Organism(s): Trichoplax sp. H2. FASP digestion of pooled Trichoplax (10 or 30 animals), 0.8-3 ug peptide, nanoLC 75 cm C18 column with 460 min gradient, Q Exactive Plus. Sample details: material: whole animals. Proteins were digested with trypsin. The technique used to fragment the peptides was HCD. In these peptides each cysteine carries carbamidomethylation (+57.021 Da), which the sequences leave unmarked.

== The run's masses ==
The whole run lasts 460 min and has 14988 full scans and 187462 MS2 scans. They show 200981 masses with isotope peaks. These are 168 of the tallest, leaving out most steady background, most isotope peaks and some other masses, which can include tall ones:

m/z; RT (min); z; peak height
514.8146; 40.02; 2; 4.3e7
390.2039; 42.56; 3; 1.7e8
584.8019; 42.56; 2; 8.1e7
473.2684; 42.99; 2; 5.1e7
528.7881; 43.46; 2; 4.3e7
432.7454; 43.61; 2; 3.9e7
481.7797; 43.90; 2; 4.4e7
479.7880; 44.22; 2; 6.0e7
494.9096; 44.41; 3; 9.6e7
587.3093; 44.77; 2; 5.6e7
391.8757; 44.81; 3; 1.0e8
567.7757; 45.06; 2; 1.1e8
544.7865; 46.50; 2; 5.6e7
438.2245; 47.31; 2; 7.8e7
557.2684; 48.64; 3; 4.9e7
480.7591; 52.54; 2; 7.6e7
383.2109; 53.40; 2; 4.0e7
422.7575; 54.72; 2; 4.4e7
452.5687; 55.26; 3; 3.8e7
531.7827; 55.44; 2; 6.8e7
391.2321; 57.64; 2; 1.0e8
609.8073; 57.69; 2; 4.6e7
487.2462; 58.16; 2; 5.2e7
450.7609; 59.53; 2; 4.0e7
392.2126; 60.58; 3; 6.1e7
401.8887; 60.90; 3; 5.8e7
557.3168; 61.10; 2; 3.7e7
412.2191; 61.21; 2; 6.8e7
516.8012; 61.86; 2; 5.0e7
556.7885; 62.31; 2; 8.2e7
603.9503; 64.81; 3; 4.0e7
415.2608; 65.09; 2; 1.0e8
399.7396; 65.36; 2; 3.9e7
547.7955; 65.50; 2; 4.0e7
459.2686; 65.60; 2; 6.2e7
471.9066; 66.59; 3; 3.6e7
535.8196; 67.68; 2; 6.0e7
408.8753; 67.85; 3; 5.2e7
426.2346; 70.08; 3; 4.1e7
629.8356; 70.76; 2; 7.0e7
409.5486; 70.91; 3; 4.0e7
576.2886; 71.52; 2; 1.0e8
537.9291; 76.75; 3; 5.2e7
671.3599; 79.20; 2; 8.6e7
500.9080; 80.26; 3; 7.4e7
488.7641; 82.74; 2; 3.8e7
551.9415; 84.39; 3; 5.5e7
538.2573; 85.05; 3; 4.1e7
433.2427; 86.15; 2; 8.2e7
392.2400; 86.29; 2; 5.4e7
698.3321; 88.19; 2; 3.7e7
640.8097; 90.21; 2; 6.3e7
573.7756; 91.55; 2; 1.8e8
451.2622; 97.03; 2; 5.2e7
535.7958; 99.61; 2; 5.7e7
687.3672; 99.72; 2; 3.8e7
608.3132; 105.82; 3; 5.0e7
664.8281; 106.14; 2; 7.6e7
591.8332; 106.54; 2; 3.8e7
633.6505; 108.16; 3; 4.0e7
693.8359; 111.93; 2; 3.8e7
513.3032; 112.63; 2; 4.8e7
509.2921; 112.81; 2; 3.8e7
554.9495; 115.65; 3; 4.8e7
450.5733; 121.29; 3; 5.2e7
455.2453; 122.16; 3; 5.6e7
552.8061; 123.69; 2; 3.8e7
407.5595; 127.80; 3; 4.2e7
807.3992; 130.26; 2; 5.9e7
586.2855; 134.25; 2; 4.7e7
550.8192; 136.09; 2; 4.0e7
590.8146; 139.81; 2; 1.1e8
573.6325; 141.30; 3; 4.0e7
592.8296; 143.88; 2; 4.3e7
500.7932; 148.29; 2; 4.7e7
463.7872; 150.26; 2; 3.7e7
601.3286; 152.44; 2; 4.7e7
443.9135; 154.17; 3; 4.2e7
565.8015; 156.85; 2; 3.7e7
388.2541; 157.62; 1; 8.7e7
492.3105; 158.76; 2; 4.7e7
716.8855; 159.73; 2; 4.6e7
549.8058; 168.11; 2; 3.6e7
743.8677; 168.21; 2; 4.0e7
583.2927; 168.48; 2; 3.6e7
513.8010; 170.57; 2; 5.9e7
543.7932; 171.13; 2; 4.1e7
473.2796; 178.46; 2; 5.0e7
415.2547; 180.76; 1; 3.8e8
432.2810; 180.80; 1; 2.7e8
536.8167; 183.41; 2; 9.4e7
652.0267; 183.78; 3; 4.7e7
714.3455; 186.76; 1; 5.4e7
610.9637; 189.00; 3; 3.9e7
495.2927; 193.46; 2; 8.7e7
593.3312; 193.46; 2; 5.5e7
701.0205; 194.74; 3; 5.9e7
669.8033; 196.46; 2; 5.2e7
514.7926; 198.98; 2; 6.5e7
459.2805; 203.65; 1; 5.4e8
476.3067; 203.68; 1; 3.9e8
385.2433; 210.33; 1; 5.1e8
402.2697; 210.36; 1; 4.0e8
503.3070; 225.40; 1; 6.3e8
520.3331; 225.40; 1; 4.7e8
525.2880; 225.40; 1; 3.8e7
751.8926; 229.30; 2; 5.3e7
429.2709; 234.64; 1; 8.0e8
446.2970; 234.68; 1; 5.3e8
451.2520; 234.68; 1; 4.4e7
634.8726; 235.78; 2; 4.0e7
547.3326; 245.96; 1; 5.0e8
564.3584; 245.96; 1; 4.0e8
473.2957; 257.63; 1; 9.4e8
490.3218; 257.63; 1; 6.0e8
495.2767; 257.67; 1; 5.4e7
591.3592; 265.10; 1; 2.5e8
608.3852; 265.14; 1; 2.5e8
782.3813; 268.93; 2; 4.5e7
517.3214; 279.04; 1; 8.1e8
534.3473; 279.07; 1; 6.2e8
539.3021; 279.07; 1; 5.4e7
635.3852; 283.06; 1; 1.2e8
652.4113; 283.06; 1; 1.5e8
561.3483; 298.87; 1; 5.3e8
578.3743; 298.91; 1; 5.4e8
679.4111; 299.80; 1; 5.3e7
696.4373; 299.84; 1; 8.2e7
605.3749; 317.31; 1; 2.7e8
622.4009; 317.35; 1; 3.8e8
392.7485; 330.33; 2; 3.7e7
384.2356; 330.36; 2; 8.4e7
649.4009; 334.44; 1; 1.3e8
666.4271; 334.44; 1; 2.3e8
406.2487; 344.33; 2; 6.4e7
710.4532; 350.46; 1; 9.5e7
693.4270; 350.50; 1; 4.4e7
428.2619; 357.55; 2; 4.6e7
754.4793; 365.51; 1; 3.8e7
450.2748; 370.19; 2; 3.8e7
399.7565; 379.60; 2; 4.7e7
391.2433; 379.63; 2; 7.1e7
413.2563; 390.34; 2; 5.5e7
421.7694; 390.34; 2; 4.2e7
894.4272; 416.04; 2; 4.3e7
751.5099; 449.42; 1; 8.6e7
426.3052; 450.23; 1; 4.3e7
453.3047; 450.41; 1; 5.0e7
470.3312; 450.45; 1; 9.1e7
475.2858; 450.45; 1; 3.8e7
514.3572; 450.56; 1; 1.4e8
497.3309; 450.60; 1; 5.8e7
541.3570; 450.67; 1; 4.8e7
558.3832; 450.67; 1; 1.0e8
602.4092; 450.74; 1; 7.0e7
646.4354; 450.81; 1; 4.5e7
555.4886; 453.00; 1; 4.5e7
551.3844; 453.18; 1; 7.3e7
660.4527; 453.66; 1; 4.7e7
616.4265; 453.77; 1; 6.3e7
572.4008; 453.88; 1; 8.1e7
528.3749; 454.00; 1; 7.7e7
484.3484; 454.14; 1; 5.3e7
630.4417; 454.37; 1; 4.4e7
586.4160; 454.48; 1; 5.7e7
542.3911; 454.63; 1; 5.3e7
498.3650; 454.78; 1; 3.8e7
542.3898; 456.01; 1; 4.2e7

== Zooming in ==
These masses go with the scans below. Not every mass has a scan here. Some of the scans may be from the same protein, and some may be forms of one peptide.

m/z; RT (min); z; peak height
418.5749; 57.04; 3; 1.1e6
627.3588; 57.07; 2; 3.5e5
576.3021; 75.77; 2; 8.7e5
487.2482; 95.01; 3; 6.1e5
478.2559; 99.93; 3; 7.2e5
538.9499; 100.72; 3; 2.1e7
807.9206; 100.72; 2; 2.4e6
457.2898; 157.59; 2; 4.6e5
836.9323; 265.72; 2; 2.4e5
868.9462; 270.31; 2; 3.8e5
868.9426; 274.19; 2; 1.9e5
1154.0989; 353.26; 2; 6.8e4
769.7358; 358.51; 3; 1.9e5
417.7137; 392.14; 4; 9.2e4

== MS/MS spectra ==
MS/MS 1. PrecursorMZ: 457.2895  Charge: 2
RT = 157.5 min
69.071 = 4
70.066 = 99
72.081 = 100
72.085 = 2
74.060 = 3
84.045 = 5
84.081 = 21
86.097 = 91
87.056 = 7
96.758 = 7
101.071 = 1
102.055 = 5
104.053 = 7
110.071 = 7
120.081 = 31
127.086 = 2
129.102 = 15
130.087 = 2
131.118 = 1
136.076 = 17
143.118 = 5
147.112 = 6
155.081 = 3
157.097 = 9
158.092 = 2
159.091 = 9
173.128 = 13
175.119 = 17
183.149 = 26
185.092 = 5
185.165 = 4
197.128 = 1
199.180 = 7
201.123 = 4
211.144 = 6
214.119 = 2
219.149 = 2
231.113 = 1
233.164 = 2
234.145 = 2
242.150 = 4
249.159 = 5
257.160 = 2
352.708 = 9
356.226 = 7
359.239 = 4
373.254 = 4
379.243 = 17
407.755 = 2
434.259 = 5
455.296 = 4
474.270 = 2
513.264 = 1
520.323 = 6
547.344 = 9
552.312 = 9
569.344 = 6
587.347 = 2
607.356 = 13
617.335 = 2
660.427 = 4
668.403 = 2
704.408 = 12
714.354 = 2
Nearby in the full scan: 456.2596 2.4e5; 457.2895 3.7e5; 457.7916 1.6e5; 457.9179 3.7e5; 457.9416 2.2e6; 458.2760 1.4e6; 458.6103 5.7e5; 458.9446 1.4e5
Fragment assignments: 147.112: y1+ | 234.145: y2+ | 434.259: y4+ | 547.344: y5+ | 660.427: y6+ | 379.243: y7++ | 407.755: y8++ | 157.097: b2+ | 130.087: y1-NH3+ | 129.102: a2+ | 127.086: internal-GP-CO | 155.081: internal-GP | 173.128: internal-IS-CO | 183.149: internal-PL-CO | 201.123: internal-IS | 211.144: internal-PL | 70.066: imm. P | 72.081: imm. V | 84.081: imm. K-NH3 | 86.097: imm. L/I
First choice: VGPLISLSK, secure, 99%
Source protein: Eukaryotic translation initiation factor 4 gamma 2 (TRIADDRAFT_63472, B3RJN9, Trichoplax adhaerens)
Another precursor seems to contribute: KQVVNVPSFVVR, 3+, precursor 457.94. Ions: 175.119: y1+ | 257.160: b2+ | 356.226: b3+ | 373.254: y3+ | 455.296: b4+ | 520.323: y4+ | 607.356: y5+ | 668.403: b6+ | 704.408: y6+

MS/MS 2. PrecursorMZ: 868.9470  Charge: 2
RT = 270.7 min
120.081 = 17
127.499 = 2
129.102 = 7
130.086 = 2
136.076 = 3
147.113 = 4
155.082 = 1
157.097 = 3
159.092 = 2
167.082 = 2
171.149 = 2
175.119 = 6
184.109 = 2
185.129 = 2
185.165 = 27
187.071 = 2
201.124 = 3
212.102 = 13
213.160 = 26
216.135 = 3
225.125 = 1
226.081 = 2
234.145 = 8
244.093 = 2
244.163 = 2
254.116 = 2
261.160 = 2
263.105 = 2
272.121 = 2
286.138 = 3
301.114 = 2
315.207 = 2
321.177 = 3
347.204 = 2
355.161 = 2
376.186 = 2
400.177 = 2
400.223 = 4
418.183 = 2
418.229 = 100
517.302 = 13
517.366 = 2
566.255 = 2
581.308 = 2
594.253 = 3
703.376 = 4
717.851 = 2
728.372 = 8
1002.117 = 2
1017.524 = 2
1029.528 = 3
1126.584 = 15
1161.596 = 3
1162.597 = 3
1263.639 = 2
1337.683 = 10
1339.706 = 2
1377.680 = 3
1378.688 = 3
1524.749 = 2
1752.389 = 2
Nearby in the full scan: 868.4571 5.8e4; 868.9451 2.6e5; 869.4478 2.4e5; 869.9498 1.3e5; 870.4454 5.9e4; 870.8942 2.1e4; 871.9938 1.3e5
Fragment assignments: 147.113: y1+ | 234.145: y2+ | 321.177: y3+ | 418.229: y4+ | 517.302: y5+ | 703.376: y6+ | 1017.524: y9+ | 1161.596: y11+ | 581.308: y11++ | 1377.680: y13+ | 1524.749: y14+ | 213.160: b2+ | 129.102: y1-H2O+ | 130.086: y1-NH3+ | 216.135: y2-H2O+ | 400.223: y4-H2O+ | 185.165: a2+ | 261.160: internal-LF | 263.105: internal-FD | 376.186: internal-LFD | 120.081: imm. F | 159.092: imm. W | 1162.597: y11+ isotope | 1378.688: y13+ isotope
First choice: VLFDTGSSNLWVPSSK, secure, 99%
Source protein: Peptidase A1 domain-containing protein (TRIADDRAFT_36909, B3RJC6, Trichoplax adhaerens)

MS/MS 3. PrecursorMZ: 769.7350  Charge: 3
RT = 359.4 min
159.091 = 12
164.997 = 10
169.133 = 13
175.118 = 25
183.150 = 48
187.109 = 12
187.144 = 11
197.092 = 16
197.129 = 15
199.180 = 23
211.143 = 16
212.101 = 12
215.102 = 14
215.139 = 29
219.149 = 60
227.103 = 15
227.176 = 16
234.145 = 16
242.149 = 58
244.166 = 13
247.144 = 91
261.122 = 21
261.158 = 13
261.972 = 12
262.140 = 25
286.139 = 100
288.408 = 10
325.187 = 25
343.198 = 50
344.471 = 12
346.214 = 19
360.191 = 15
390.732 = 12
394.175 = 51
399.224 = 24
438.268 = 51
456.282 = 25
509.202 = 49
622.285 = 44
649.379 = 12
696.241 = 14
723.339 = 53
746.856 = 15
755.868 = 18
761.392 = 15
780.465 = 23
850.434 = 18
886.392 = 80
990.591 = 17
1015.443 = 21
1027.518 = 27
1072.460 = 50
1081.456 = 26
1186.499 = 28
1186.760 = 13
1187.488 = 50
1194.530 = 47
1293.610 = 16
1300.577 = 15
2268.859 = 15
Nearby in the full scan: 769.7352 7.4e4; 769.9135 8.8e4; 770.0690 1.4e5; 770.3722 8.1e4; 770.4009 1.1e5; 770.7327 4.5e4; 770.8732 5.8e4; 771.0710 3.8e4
Fragment assignments: 234.145: y2+ | 394.175: y3+ | 509.202: y4+ | 622.285: y5+ | 723.339: y6+ | 886.392: y7+ | 1015.443: y8+ | 1072.460: y9+ | 1186.499: y10+ | 242.149: b2+ | 343.198: b3+ | 456.282: b4+ | 746.856: y13-NH3++ | 325.187: b3-H2O+ | 438.268: b4-H2O+ | 780.465: b8-H2O+ | 990.591: b10-H2O+
First choice: IQTLIGATPLLNGEYTIDCSK, secure, 99%
Source protein: Peptidase A1 domain-containing protein (TRIADDRAFT_36909, B3RJC6, Trichoplax adhaerens)

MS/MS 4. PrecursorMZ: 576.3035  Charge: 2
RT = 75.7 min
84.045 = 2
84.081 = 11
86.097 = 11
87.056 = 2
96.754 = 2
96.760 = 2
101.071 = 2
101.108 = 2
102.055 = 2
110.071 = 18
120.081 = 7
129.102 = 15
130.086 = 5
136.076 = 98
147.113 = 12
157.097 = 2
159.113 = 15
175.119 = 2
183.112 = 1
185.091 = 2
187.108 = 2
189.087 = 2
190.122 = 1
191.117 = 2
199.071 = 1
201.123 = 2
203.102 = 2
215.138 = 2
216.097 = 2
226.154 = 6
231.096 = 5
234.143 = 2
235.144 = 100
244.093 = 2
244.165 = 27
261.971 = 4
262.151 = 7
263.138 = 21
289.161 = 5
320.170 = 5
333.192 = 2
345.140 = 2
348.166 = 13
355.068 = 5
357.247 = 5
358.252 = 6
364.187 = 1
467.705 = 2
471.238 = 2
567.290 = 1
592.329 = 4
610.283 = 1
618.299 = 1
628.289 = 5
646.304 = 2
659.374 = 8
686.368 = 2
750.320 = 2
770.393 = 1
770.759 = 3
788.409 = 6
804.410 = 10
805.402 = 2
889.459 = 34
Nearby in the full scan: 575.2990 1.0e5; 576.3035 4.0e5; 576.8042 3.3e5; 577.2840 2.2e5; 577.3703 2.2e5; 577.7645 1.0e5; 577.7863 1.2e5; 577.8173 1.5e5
Fragment assignments: 147.113: y1+ | 244.165: y2+ | 357.247: y3+ | 659.374: y6+ | 788.409: y7+ | 889.459: y8+ | 263.138: b2+ | 364.187: b3+ | 129.102: y1-H2O+ | 130.086: y1-NH3+ | 226.154: y2-H2O+ | 770.393: y7-H2O+ | 235.144: a2+ | 567.290: precursor-H2O++ | 183.112: internal-VT-H2O | 189.087: internal-ST | 201.123: internal-VT | 203.102: internal-TE-CO | 215.138: internal-TL | 216.097: internal-EN-CO | 231.096: internal-TE | 244.093: internal-EN | 345.140: internal-TEN | 84.045: imm. E-H2O | 84.081: imm. K-NH3 | 86.097: imm. L/I | 87.056: imm. N | 101.108: imm. K | 102.055: imm. E | 136.076: imm. Y
First choice: YVTENSTLPK, secure, 99%
Source protein: Eukaryotic translation initiation factor 4 gamma 2 (TRIADDRAFT_63472, B3RJN9, Trichoplax adhaerens)

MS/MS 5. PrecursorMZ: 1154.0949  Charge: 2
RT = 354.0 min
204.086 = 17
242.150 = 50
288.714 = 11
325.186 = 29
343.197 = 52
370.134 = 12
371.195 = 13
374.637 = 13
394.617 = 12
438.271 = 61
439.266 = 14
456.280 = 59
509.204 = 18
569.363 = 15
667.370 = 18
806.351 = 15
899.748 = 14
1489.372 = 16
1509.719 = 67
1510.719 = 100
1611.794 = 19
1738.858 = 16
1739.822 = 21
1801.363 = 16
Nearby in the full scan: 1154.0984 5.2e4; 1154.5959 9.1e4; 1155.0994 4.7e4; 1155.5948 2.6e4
Same neutral mass as scan 3, in a different charge state, but 5 min earlier. Recurring here: scan 3's b2+, b3+, b4+ and y4+.
Fragment assignments: 509.204: y4+ | 1509.719: y13+ | 242.150: b2+ | 343.197: b3+ | 456.280: b4+ | 569.363: b5+ | 325.186: b3-H2O+ | 438.271: b4-H2O+ | 1510.719: y13+ isotope
First choice: IQTLIGATPLLNGEYTIDCSK, probable, 90%
Source protein: Peptidase A1 domain-containing protein (TRIADDRAFT_36909, B3RJC6, Trichoplax adhaerens)

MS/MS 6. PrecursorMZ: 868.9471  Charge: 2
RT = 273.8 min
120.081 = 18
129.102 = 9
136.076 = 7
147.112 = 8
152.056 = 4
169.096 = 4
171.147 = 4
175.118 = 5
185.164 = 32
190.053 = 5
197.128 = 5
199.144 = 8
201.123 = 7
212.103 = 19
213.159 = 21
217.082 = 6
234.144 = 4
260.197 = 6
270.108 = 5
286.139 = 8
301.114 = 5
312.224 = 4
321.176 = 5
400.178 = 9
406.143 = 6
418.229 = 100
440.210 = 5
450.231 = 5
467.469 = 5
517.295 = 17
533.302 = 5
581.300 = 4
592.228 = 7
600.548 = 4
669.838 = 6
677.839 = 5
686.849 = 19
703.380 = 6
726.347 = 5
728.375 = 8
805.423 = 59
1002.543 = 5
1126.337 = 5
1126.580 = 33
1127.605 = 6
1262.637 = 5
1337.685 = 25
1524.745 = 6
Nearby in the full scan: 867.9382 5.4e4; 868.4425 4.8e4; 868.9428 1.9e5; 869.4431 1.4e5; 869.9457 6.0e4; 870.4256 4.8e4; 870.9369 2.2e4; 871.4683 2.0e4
The same precursor as scan 2, but 3 min later. The peaks in common include scan 2's y1+, y2+, y3+, y4+, y5+, y6+, y11++ and y14+.
Fragment assignments: 147.112: y1+ | 234.144: y2+ | 321.176: y3+ | 418.229: y4+ | 517.295: y5+ | 703.380: y6+ | 581.300: y11++ | 1262.637: y12+ | 1524.745: y14+ | 213.159: b2+ | 129.102: y1-H2O+ | 185.164: a2+ | 197.128: internal-VP | 217.082: internal-DT | 120.081: imm. F
First choice: VLFDTGSSNLWVPSSK, secure, 99%
Source protein: Peptidase A1 domain-containing protein (TRIADDRAFT_36909, B3RJC6, Trichoplax adhaerens)

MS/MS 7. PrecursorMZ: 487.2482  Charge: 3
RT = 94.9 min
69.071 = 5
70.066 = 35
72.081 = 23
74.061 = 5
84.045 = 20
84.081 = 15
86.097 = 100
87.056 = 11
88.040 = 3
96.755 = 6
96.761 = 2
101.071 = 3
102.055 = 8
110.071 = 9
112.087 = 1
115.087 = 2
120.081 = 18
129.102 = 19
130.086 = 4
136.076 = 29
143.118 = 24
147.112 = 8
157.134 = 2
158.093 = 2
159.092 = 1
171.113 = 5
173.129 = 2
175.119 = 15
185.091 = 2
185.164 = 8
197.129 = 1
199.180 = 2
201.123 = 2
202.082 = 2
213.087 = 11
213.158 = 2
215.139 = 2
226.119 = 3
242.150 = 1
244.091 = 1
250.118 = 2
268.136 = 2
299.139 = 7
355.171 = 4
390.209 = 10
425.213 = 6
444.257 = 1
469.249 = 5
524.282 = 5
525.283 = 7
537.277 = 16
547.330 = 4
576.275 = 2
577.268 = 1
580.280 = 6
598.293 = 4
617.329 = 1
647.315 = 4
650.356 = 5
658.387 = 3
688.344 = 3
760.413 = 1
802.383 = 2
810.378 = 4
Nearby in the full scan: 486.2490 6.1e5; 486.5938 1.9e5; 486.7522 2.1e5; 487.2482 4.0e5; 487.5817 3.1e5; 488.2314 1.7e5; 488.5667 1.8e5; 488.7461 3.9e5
Fragment assignments: 175.119: y1+ | 390.209: y3+ | 537.277: y4+ | 650.356: y5+ | 598.293: b5+ | 810.378: b7+ | 158.093: y1-NH3+ | 355.171: b3-H2O+ | 580.280: b5-H2O+ | 102.055: a1+ | 185.091: internal-PD-CO | 213.087: internal-PD | 226.119: internal-PQ | 469.249: internal-SRPQ | 70.066: imm. P | 84.045: imm. E-H2O | 86.097: imm. L/I | 88.040: imm. D | 101.071: imm. Q | 112.087: imm. R-NH3 | 120.081: imm. F
First choice: ESRPQPDIFSQR, probable, 90%
Source protein: Eukaryotic translation initiation factor 4 gamma 2 (TRIADDRAFT_63472, B3RJN9, Trichoplax adhaerens)

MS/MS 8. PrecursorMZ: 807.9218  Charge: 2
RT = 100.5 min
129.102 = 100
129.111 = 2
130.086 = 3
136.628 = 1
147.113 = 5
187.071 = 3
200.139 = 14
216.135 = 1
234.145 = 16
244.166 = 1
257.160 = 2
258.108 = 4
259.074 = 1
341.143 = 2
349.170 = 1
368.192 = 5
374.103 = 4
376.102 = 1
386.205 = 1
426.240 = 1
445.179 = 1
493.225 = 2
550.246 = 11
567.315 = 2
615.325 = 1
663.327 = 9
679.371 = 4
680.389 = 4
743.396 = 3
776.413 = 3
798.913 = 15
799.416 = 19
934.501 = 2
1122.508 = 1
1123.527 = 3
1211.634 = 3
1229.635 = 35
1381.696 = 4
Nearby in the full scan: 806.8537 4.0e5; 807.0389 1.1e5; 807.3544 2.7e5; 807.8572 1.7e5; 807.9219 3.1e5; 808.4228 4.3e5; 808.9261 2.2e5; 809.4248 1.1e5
Fragment assignments: 147.113: y1+ | 234.145: y2+ | 349.170: y3+ | 493.225: y5+ | 550.246: y6+ | 663.327: y7+ | 776.413: y8+ | 1229.635: y13+ | 615.325: y13++ | 679.371: y14++ | 743.396: y16++ | 187.071: b2+ | 258.108: b3+ | 386.205: b4+ | 1381.696: b15+ | 129.102: y1-H2O+ | 130.086: y1-NH3+ | 216.135: y2-H2O+ | 1211.634: y13-H2O+ | 368.192: b4-H2O+ | 934.501: b10-H2O+ | 798.913: precursor-H2O++ | 200.139: internal-AK | 257.160: internal-GAK | 341.143: internal-PGGE | 567.315: internal-PGGELI | 799.416: precursor-H2O++ isotope
First choice: EGAKPGGELILGGSDSK, secure, 99%
Source protein: Peptidase A1 domain-containing protein (TRIADDRAFT_36909, B3RJC6, Trichoplax adhaerens)

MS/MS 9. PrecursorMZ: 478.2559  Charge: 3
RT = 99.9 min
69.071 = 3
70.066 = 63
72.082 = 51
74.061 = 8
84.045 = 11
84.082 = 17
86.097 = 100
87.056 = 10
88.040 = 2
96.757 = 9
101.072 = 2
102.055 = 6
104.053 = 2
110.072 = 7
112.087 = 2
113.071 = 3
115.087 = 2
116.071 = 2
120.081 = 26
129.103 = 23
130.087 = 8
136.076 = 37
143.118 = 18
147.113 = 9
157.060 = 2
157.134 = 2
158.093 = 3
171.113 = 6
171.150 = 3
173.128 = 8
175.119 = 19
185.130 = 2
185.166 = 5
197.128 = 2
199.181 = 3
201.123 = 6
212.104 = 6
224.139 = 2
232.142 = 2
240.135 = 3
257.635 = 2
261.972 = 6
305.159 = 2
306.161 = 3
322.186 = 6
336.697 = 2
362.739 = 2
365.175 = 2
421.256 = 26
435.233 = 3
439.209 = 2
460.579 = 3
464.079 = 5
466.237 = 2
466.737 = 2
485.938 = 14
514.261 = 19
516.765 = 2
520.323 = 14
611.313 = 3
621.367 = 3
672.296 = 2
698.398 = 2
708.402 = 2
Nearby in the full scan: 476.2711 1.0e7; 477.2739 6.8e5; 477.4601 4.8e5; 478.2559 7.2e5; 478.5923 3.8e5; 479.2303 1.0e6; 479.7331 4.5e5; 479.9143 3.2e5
Fragment assignments: 175.119: y1+ | 322.186: y2+ | 421.256: y3+ | 520.323: y4+ | 621.367: y5+ | 708.402: y6+ | 514.261: b4+ | 257.635: b4++ | 611.313: b5+ | 306.161: b5++ | 158.093: y1-NH3+ | 305.159: y2-NH3+ | 173.128: internal-TV-CO | 201.123: internal-TV | 212.104: internal-PN | 70.066: imm. P | 72.082: imm. V | 74.061: imm. T | 84.045: imm. E-H2O | 86.097: imm. L/I | 87.056: imm. N | 88.040: imm. D | 102.055: imm. E | 112.087: imm. R-NH3 | 120.081: imm. F
First choice: IREDPNSTVVFR, secure, 99%
Source protein: Eukaryotic translation initiation factor 4 gamma 2 (TRIADDRAFT_63472, B3RJN9, Trichoplax adhaerens)

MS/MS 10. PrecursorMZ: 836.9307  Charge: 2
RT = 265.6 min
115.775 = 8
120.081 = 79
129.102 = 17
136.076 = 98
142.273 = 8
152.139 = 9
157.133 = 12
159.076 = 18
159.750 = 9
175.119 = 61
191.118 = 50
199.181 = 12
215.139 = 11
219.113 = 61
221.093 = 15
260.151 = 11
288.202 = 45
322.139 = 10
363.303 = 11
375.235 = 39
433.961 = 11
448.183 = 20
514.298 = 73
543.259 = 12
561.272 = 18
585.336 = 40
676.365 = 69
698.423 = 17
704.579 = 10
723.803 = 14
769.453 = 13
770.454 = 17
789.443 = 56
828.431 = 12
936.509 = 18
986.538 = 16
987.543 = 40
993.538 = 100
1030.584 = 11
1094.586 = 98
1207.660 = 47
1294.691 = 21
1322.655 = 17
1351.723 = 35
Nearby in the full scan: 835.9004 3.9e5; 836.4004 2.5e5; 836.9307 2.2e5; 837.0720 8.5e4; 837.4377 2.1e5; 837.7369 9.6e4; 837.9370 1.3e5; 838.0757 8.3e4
Fragment assignments: 175.119: y1+ | 375.235: y3+ | 676.365: y6+ | 789.443: y7+ | 936.509: y8+ | 993.538: y9+ | 1094.586: y10+ | 1207.660: y11+ | 1294.691: y12+ | 1351.723: y13+ | 221.093: b2+ | 322.139: b3+ | 448.183: b5-H2O+ | 561.272: b6-H2O+ | 828.431: precursor-NH3++ | 159.076: internal-GT | 215.139: internal-LT | 120.081: imm. F | 136.076: imm. Y
First choice: YGTGSLTGFLSVDTVR, secure, 99%
Source protein: Peptidase A1 domain-containing protein (TRIADDRAFT_36909, B3RJC6, Trichoplax adhaerens)
Another precursor seems to contribute: FAMDGYSEALAPELR, 2+, precursor 835.40. Ions: 219.113: b2+ | 288.202: y2+ | 514.298: y4+ | 585.336: y5+ | 698.423: y6+ | 769.453: y7+

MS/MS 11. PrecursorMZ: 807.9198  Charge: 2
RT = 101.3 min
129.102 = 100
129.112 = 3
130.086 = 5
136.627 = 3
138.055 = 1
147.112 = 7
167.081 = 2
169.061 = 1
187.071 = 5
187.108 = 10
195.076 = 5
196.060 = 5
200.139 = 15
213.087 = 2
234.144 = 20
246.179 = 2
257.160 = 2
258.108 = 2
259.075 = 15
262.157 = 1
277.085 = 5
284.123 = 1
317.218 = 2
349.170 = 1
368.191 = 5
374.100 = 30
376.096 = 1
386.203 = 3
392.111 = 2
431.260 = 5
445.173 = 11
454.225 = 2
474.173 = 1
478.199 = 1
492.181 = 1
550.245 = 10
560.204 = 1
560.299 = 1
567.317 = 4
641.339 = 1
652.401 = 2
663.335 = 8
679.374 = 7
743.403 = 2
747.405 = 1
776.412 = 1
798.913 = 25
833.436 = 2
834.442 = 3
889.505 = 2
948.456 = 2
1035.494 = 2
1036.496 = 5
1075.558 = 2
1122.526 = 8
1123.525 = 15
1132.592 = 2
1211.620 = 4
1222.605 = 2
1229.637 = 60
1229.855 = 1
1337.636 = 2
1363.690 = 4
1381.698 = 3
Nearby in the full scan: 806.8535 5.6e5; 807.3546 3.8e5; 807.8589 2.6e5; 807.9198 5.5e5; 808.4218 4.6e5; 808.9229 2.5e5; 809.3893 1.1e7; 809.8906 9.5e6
Same precursor as scan 8. Recurring here: scan 8's y2+, y3+, y6+, y7+, y8+, y13+, y14++ and y16++.
Fragment assignments: 147.112: y1+ | 234.144: y2+ | 349.170: y3+ | 550.245: y6+ | 663.335: y7+ | 776.412: y8+ | 889.505: y9+ | 1075.558: y11+ | 1132.592: y12+ | 1229.637: y13+ | 679.374: y14++ | 743.403: y16++ | 187.071: b2+ | 258.108: b3+ | 386.203: b4+ | 1381.698: b15+ | 129.102: y1-H2O+ | 130.086: y1-NH3+ | 1211.620: y13-H2O+ | 169.061: b2-H2O+ | 368.191: b4-H2O+ | 1363.690: b15-H2O+ | 798.913: precursor-H2O++ | 257.160: internal-GAK | 567.317: internal-PGGELI
First choice: EGAKPGGELILGGSDSK, secure, 99%
Source protein: Peptidase A1 domain-containing protein (TRIADDRAFT_36909, B3RJC6, Trichoplax adhaerens)

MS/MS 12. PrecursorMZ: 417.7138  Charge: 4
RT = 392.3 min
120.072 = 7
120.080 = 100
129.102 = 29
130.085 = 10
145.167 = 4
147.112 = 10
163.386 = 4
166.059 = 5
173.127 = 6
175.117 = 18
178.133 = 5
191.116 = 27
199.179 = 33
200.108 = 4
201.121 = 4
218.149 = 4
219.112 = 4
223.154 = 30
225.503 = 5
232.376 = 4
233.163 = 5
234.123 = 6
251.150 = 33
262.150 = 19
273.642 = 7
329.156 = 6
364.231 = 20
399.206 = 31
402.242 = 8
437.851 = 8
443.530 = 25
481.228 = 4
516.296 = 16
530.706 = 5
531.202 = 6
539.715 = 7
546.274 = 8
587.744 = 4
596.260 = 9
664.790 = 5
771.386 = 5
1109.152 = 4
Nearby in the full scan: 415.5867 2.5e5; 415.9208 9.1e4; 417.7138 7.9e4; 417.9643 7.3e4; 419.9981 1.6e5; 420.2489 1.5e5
Fragment assignments: 175.117: y1+ | 262.150: y2+ | 399.206: y3+ | 200.108: y3++ | 546.274: y4+ | 273.642: y4++ | 539.715: y8++ | 596.260: y9++ | 664.790: y10++ | 443.530: y10+++ | 481.228: y11+++ | 329.156: y5-H2O++ | 530.706: y8-H2O++ | 531.202: y8-NH3++ | 587.744: y9-NH3++ | 199.179: a2+ | 223.154: internal-LH-CO | 251.150: internal-LH | 364.231: internal-LLH | 120.080: imm. F
First choice: LLLHICENEFHSR, secure, 99%
Source protein: Eukaryotic translation initiation factor 4 gamma 2 (TRIADDRAFT_63472, B3RJN9, Trichoplax adhaerens)

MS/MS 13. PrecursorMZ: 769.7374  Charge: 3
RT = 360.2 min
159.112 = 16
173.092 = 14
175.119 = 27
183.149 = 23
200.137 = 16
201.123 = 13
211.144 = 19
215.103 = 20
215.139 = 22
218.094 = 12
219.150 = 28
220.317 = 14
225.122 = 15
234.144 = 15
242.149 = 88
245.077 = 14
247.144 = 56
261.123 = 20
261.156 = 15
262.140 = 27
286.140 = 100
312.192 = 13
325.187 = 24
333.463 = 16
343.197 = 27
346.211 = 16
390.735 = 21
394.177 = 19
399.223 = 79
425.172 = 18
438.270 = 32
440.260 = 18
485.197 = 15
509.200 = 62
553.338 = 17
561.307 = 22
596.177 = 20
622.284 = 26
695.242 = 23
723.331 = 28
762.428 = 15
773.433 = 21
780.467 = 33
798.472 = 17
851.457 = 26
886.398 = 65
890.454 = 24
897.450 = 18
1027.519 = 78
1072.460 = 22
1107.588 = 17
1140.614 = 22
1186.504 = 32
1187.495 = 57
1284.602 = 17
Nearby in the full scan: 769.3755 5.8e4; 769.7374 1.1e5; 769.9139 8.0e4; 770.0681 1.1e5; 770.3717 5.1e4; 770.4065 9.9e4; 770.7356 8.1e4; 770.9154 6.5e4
Same precursor as scan 3. Shared peaks include that scan's y2+, y3+, y4+, y5+, y6+, y7+, y9+ and y10+.
Fragment assignments: 234.144: y2+ | 394.177: y3+ | 509.200: y4+ | 622.284: y5+ | 723.331: y6+ | 886.398: y7+ | 1072.460: y9+ | 1186.504: y10+ | 242.149: b2+ | 343.197: b3+ | 798.472: b8+ | 225.122: b2-NH3+ | 325.187: b3-H2O+ | 438.270: b4-H2O+ | 780.467: b8-H2O+ | 312.192: internal-TPL
First choice: IQTLIGATPLLNGEYTIDCSK, secure, 99%
Source protein: Peptidase A1 domain-containing protein (TRIADDRAFT_36909, B3RJC6, Trichoplax adhaerens)

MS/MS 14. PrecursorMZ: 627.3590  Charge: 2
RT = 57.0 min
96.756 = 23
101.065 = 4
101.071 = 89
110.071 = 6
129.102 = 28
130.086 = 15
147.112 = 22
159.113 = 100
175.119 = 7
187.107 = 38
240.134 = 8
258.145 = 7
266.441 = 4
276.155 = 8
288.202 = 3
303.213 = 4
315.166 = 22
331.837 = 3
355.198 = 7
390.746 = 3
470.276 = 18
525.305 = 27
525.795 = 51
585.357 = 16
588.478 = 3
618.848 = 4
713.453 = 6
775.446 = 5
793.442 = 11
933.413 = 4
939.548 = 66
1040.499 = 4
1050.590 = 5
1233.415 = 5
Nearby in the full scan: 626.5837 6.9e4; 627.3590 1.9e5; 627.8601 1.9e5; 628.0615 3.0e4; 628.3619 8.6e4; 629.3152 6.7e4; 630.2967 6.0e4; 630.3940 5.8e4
Fragment assignments: 147.112: y1+ | 276.155: y2+ | 585.357: y5+ | 713.453: y6+ | 939.548: y8+ | 470.276: y8++ | 187.107: b2+ | 315.166: b3+ | 129.102: y1-H2O+ | 130.086: y1-NH3+ | 258.145: y2-H2O+ | 525.305: y9-H2O++ | 525.795: y9-NH3++ | 159.113: a2+ | 618.848: precursor-NH3++ | 355.198: internal-PEK | 101.071: imm. Q
First choice: SVQPEKPLVEK, secure, 99%
Source protein: Eukaryotic translation initiation factor 4 gamma 2 (TRIADDRAFT_63472, B3RJN9, Trichoplax adhaerens)

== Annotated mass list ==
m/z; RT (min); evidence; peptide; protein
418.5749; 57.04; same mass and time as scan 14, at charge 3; SVQPEKPLVEK; Eukaryotic translation initiation factor 4 gamma 2 (B3RJN9)
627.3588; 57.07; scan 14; SVQPEKPLVEK; Eukaryotic translation initiation factor 4 gamma 2 (B3RJN9)
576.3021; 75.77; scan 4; YVTENSTLPK; Eukaryotic translation initiation factor 4 gamma 2 (B3RJN9)
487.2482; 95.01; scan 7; ESRPQPDIFSQR; Eukaryotic translation initiation factor 4 gamma 2 (B3RJN9)
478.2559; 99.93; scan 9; IREDPNSTVVFR; Eukaryotic translation initiation factor 4 gamma 2 (B3RJN9)
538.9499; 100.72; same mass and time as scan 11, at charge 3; EGAKPGGELILGGSDSK; Peptidase A1 domain-containing protein (B3RJC6)
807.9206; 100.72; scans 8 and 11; EGAKPGGELILGGSDSK; Peptidase A1 domain-containing protein (B3RJC6)
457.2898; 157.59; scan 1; VGPLISLSK; Eukaryotic translation initiation factor 4 gamma 2 (B3RJN9)
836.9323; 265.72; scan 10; YGTGSLTGFLSVDTVR; Peptidase A1 domain-containing protein (B3RJC6)
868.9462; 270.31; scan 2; VLFDTGSSNLWVPSSK; Peptidase A1 domain-containing protein (B3RJC6)
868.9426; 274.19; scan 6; VLFDTGSSNLWVPSSK; Peptidase A1 domain-containing protein (B3RJC6)
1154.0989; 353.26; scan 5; IQTLIGATPLLNGEYTIDCSK; Peptidase A1 domain-containing protein (B3RJC6)
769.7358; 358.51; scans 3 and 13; IQTLIGATPLLNGEYTIDCSK; Peptidase A1 domain-containing protein (B3RJC6)
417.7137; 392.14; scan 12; LLLHICENEFHSR; Eukaryotic translation initiation factor 4 gamma 2 (B3RJN9)

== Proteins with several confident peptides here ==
- Scans 1, 4, 7, 9, 12 and 14: 6 peptides of Eukaryotic translation initiation factor 4 gamma 2 (TRIADDRAFT_63472, B3RJN9, Trichoplax adhaerens). These scans cover residues 182-194, 362-373, 515-523, 733-744, 771-780 and 785-795 of its 898 residues.
- Scans 2, 3, 5, 6, 8, 10, 11 and 13: 4 peptides of Peptidase A1 domain-containing protein (TRIADDRAFT_36909, B3RJC6, Trichoplax adhaerens). These scans cover residues 83-98, 131-146, 215-231 and 289-309 of its 389 residues.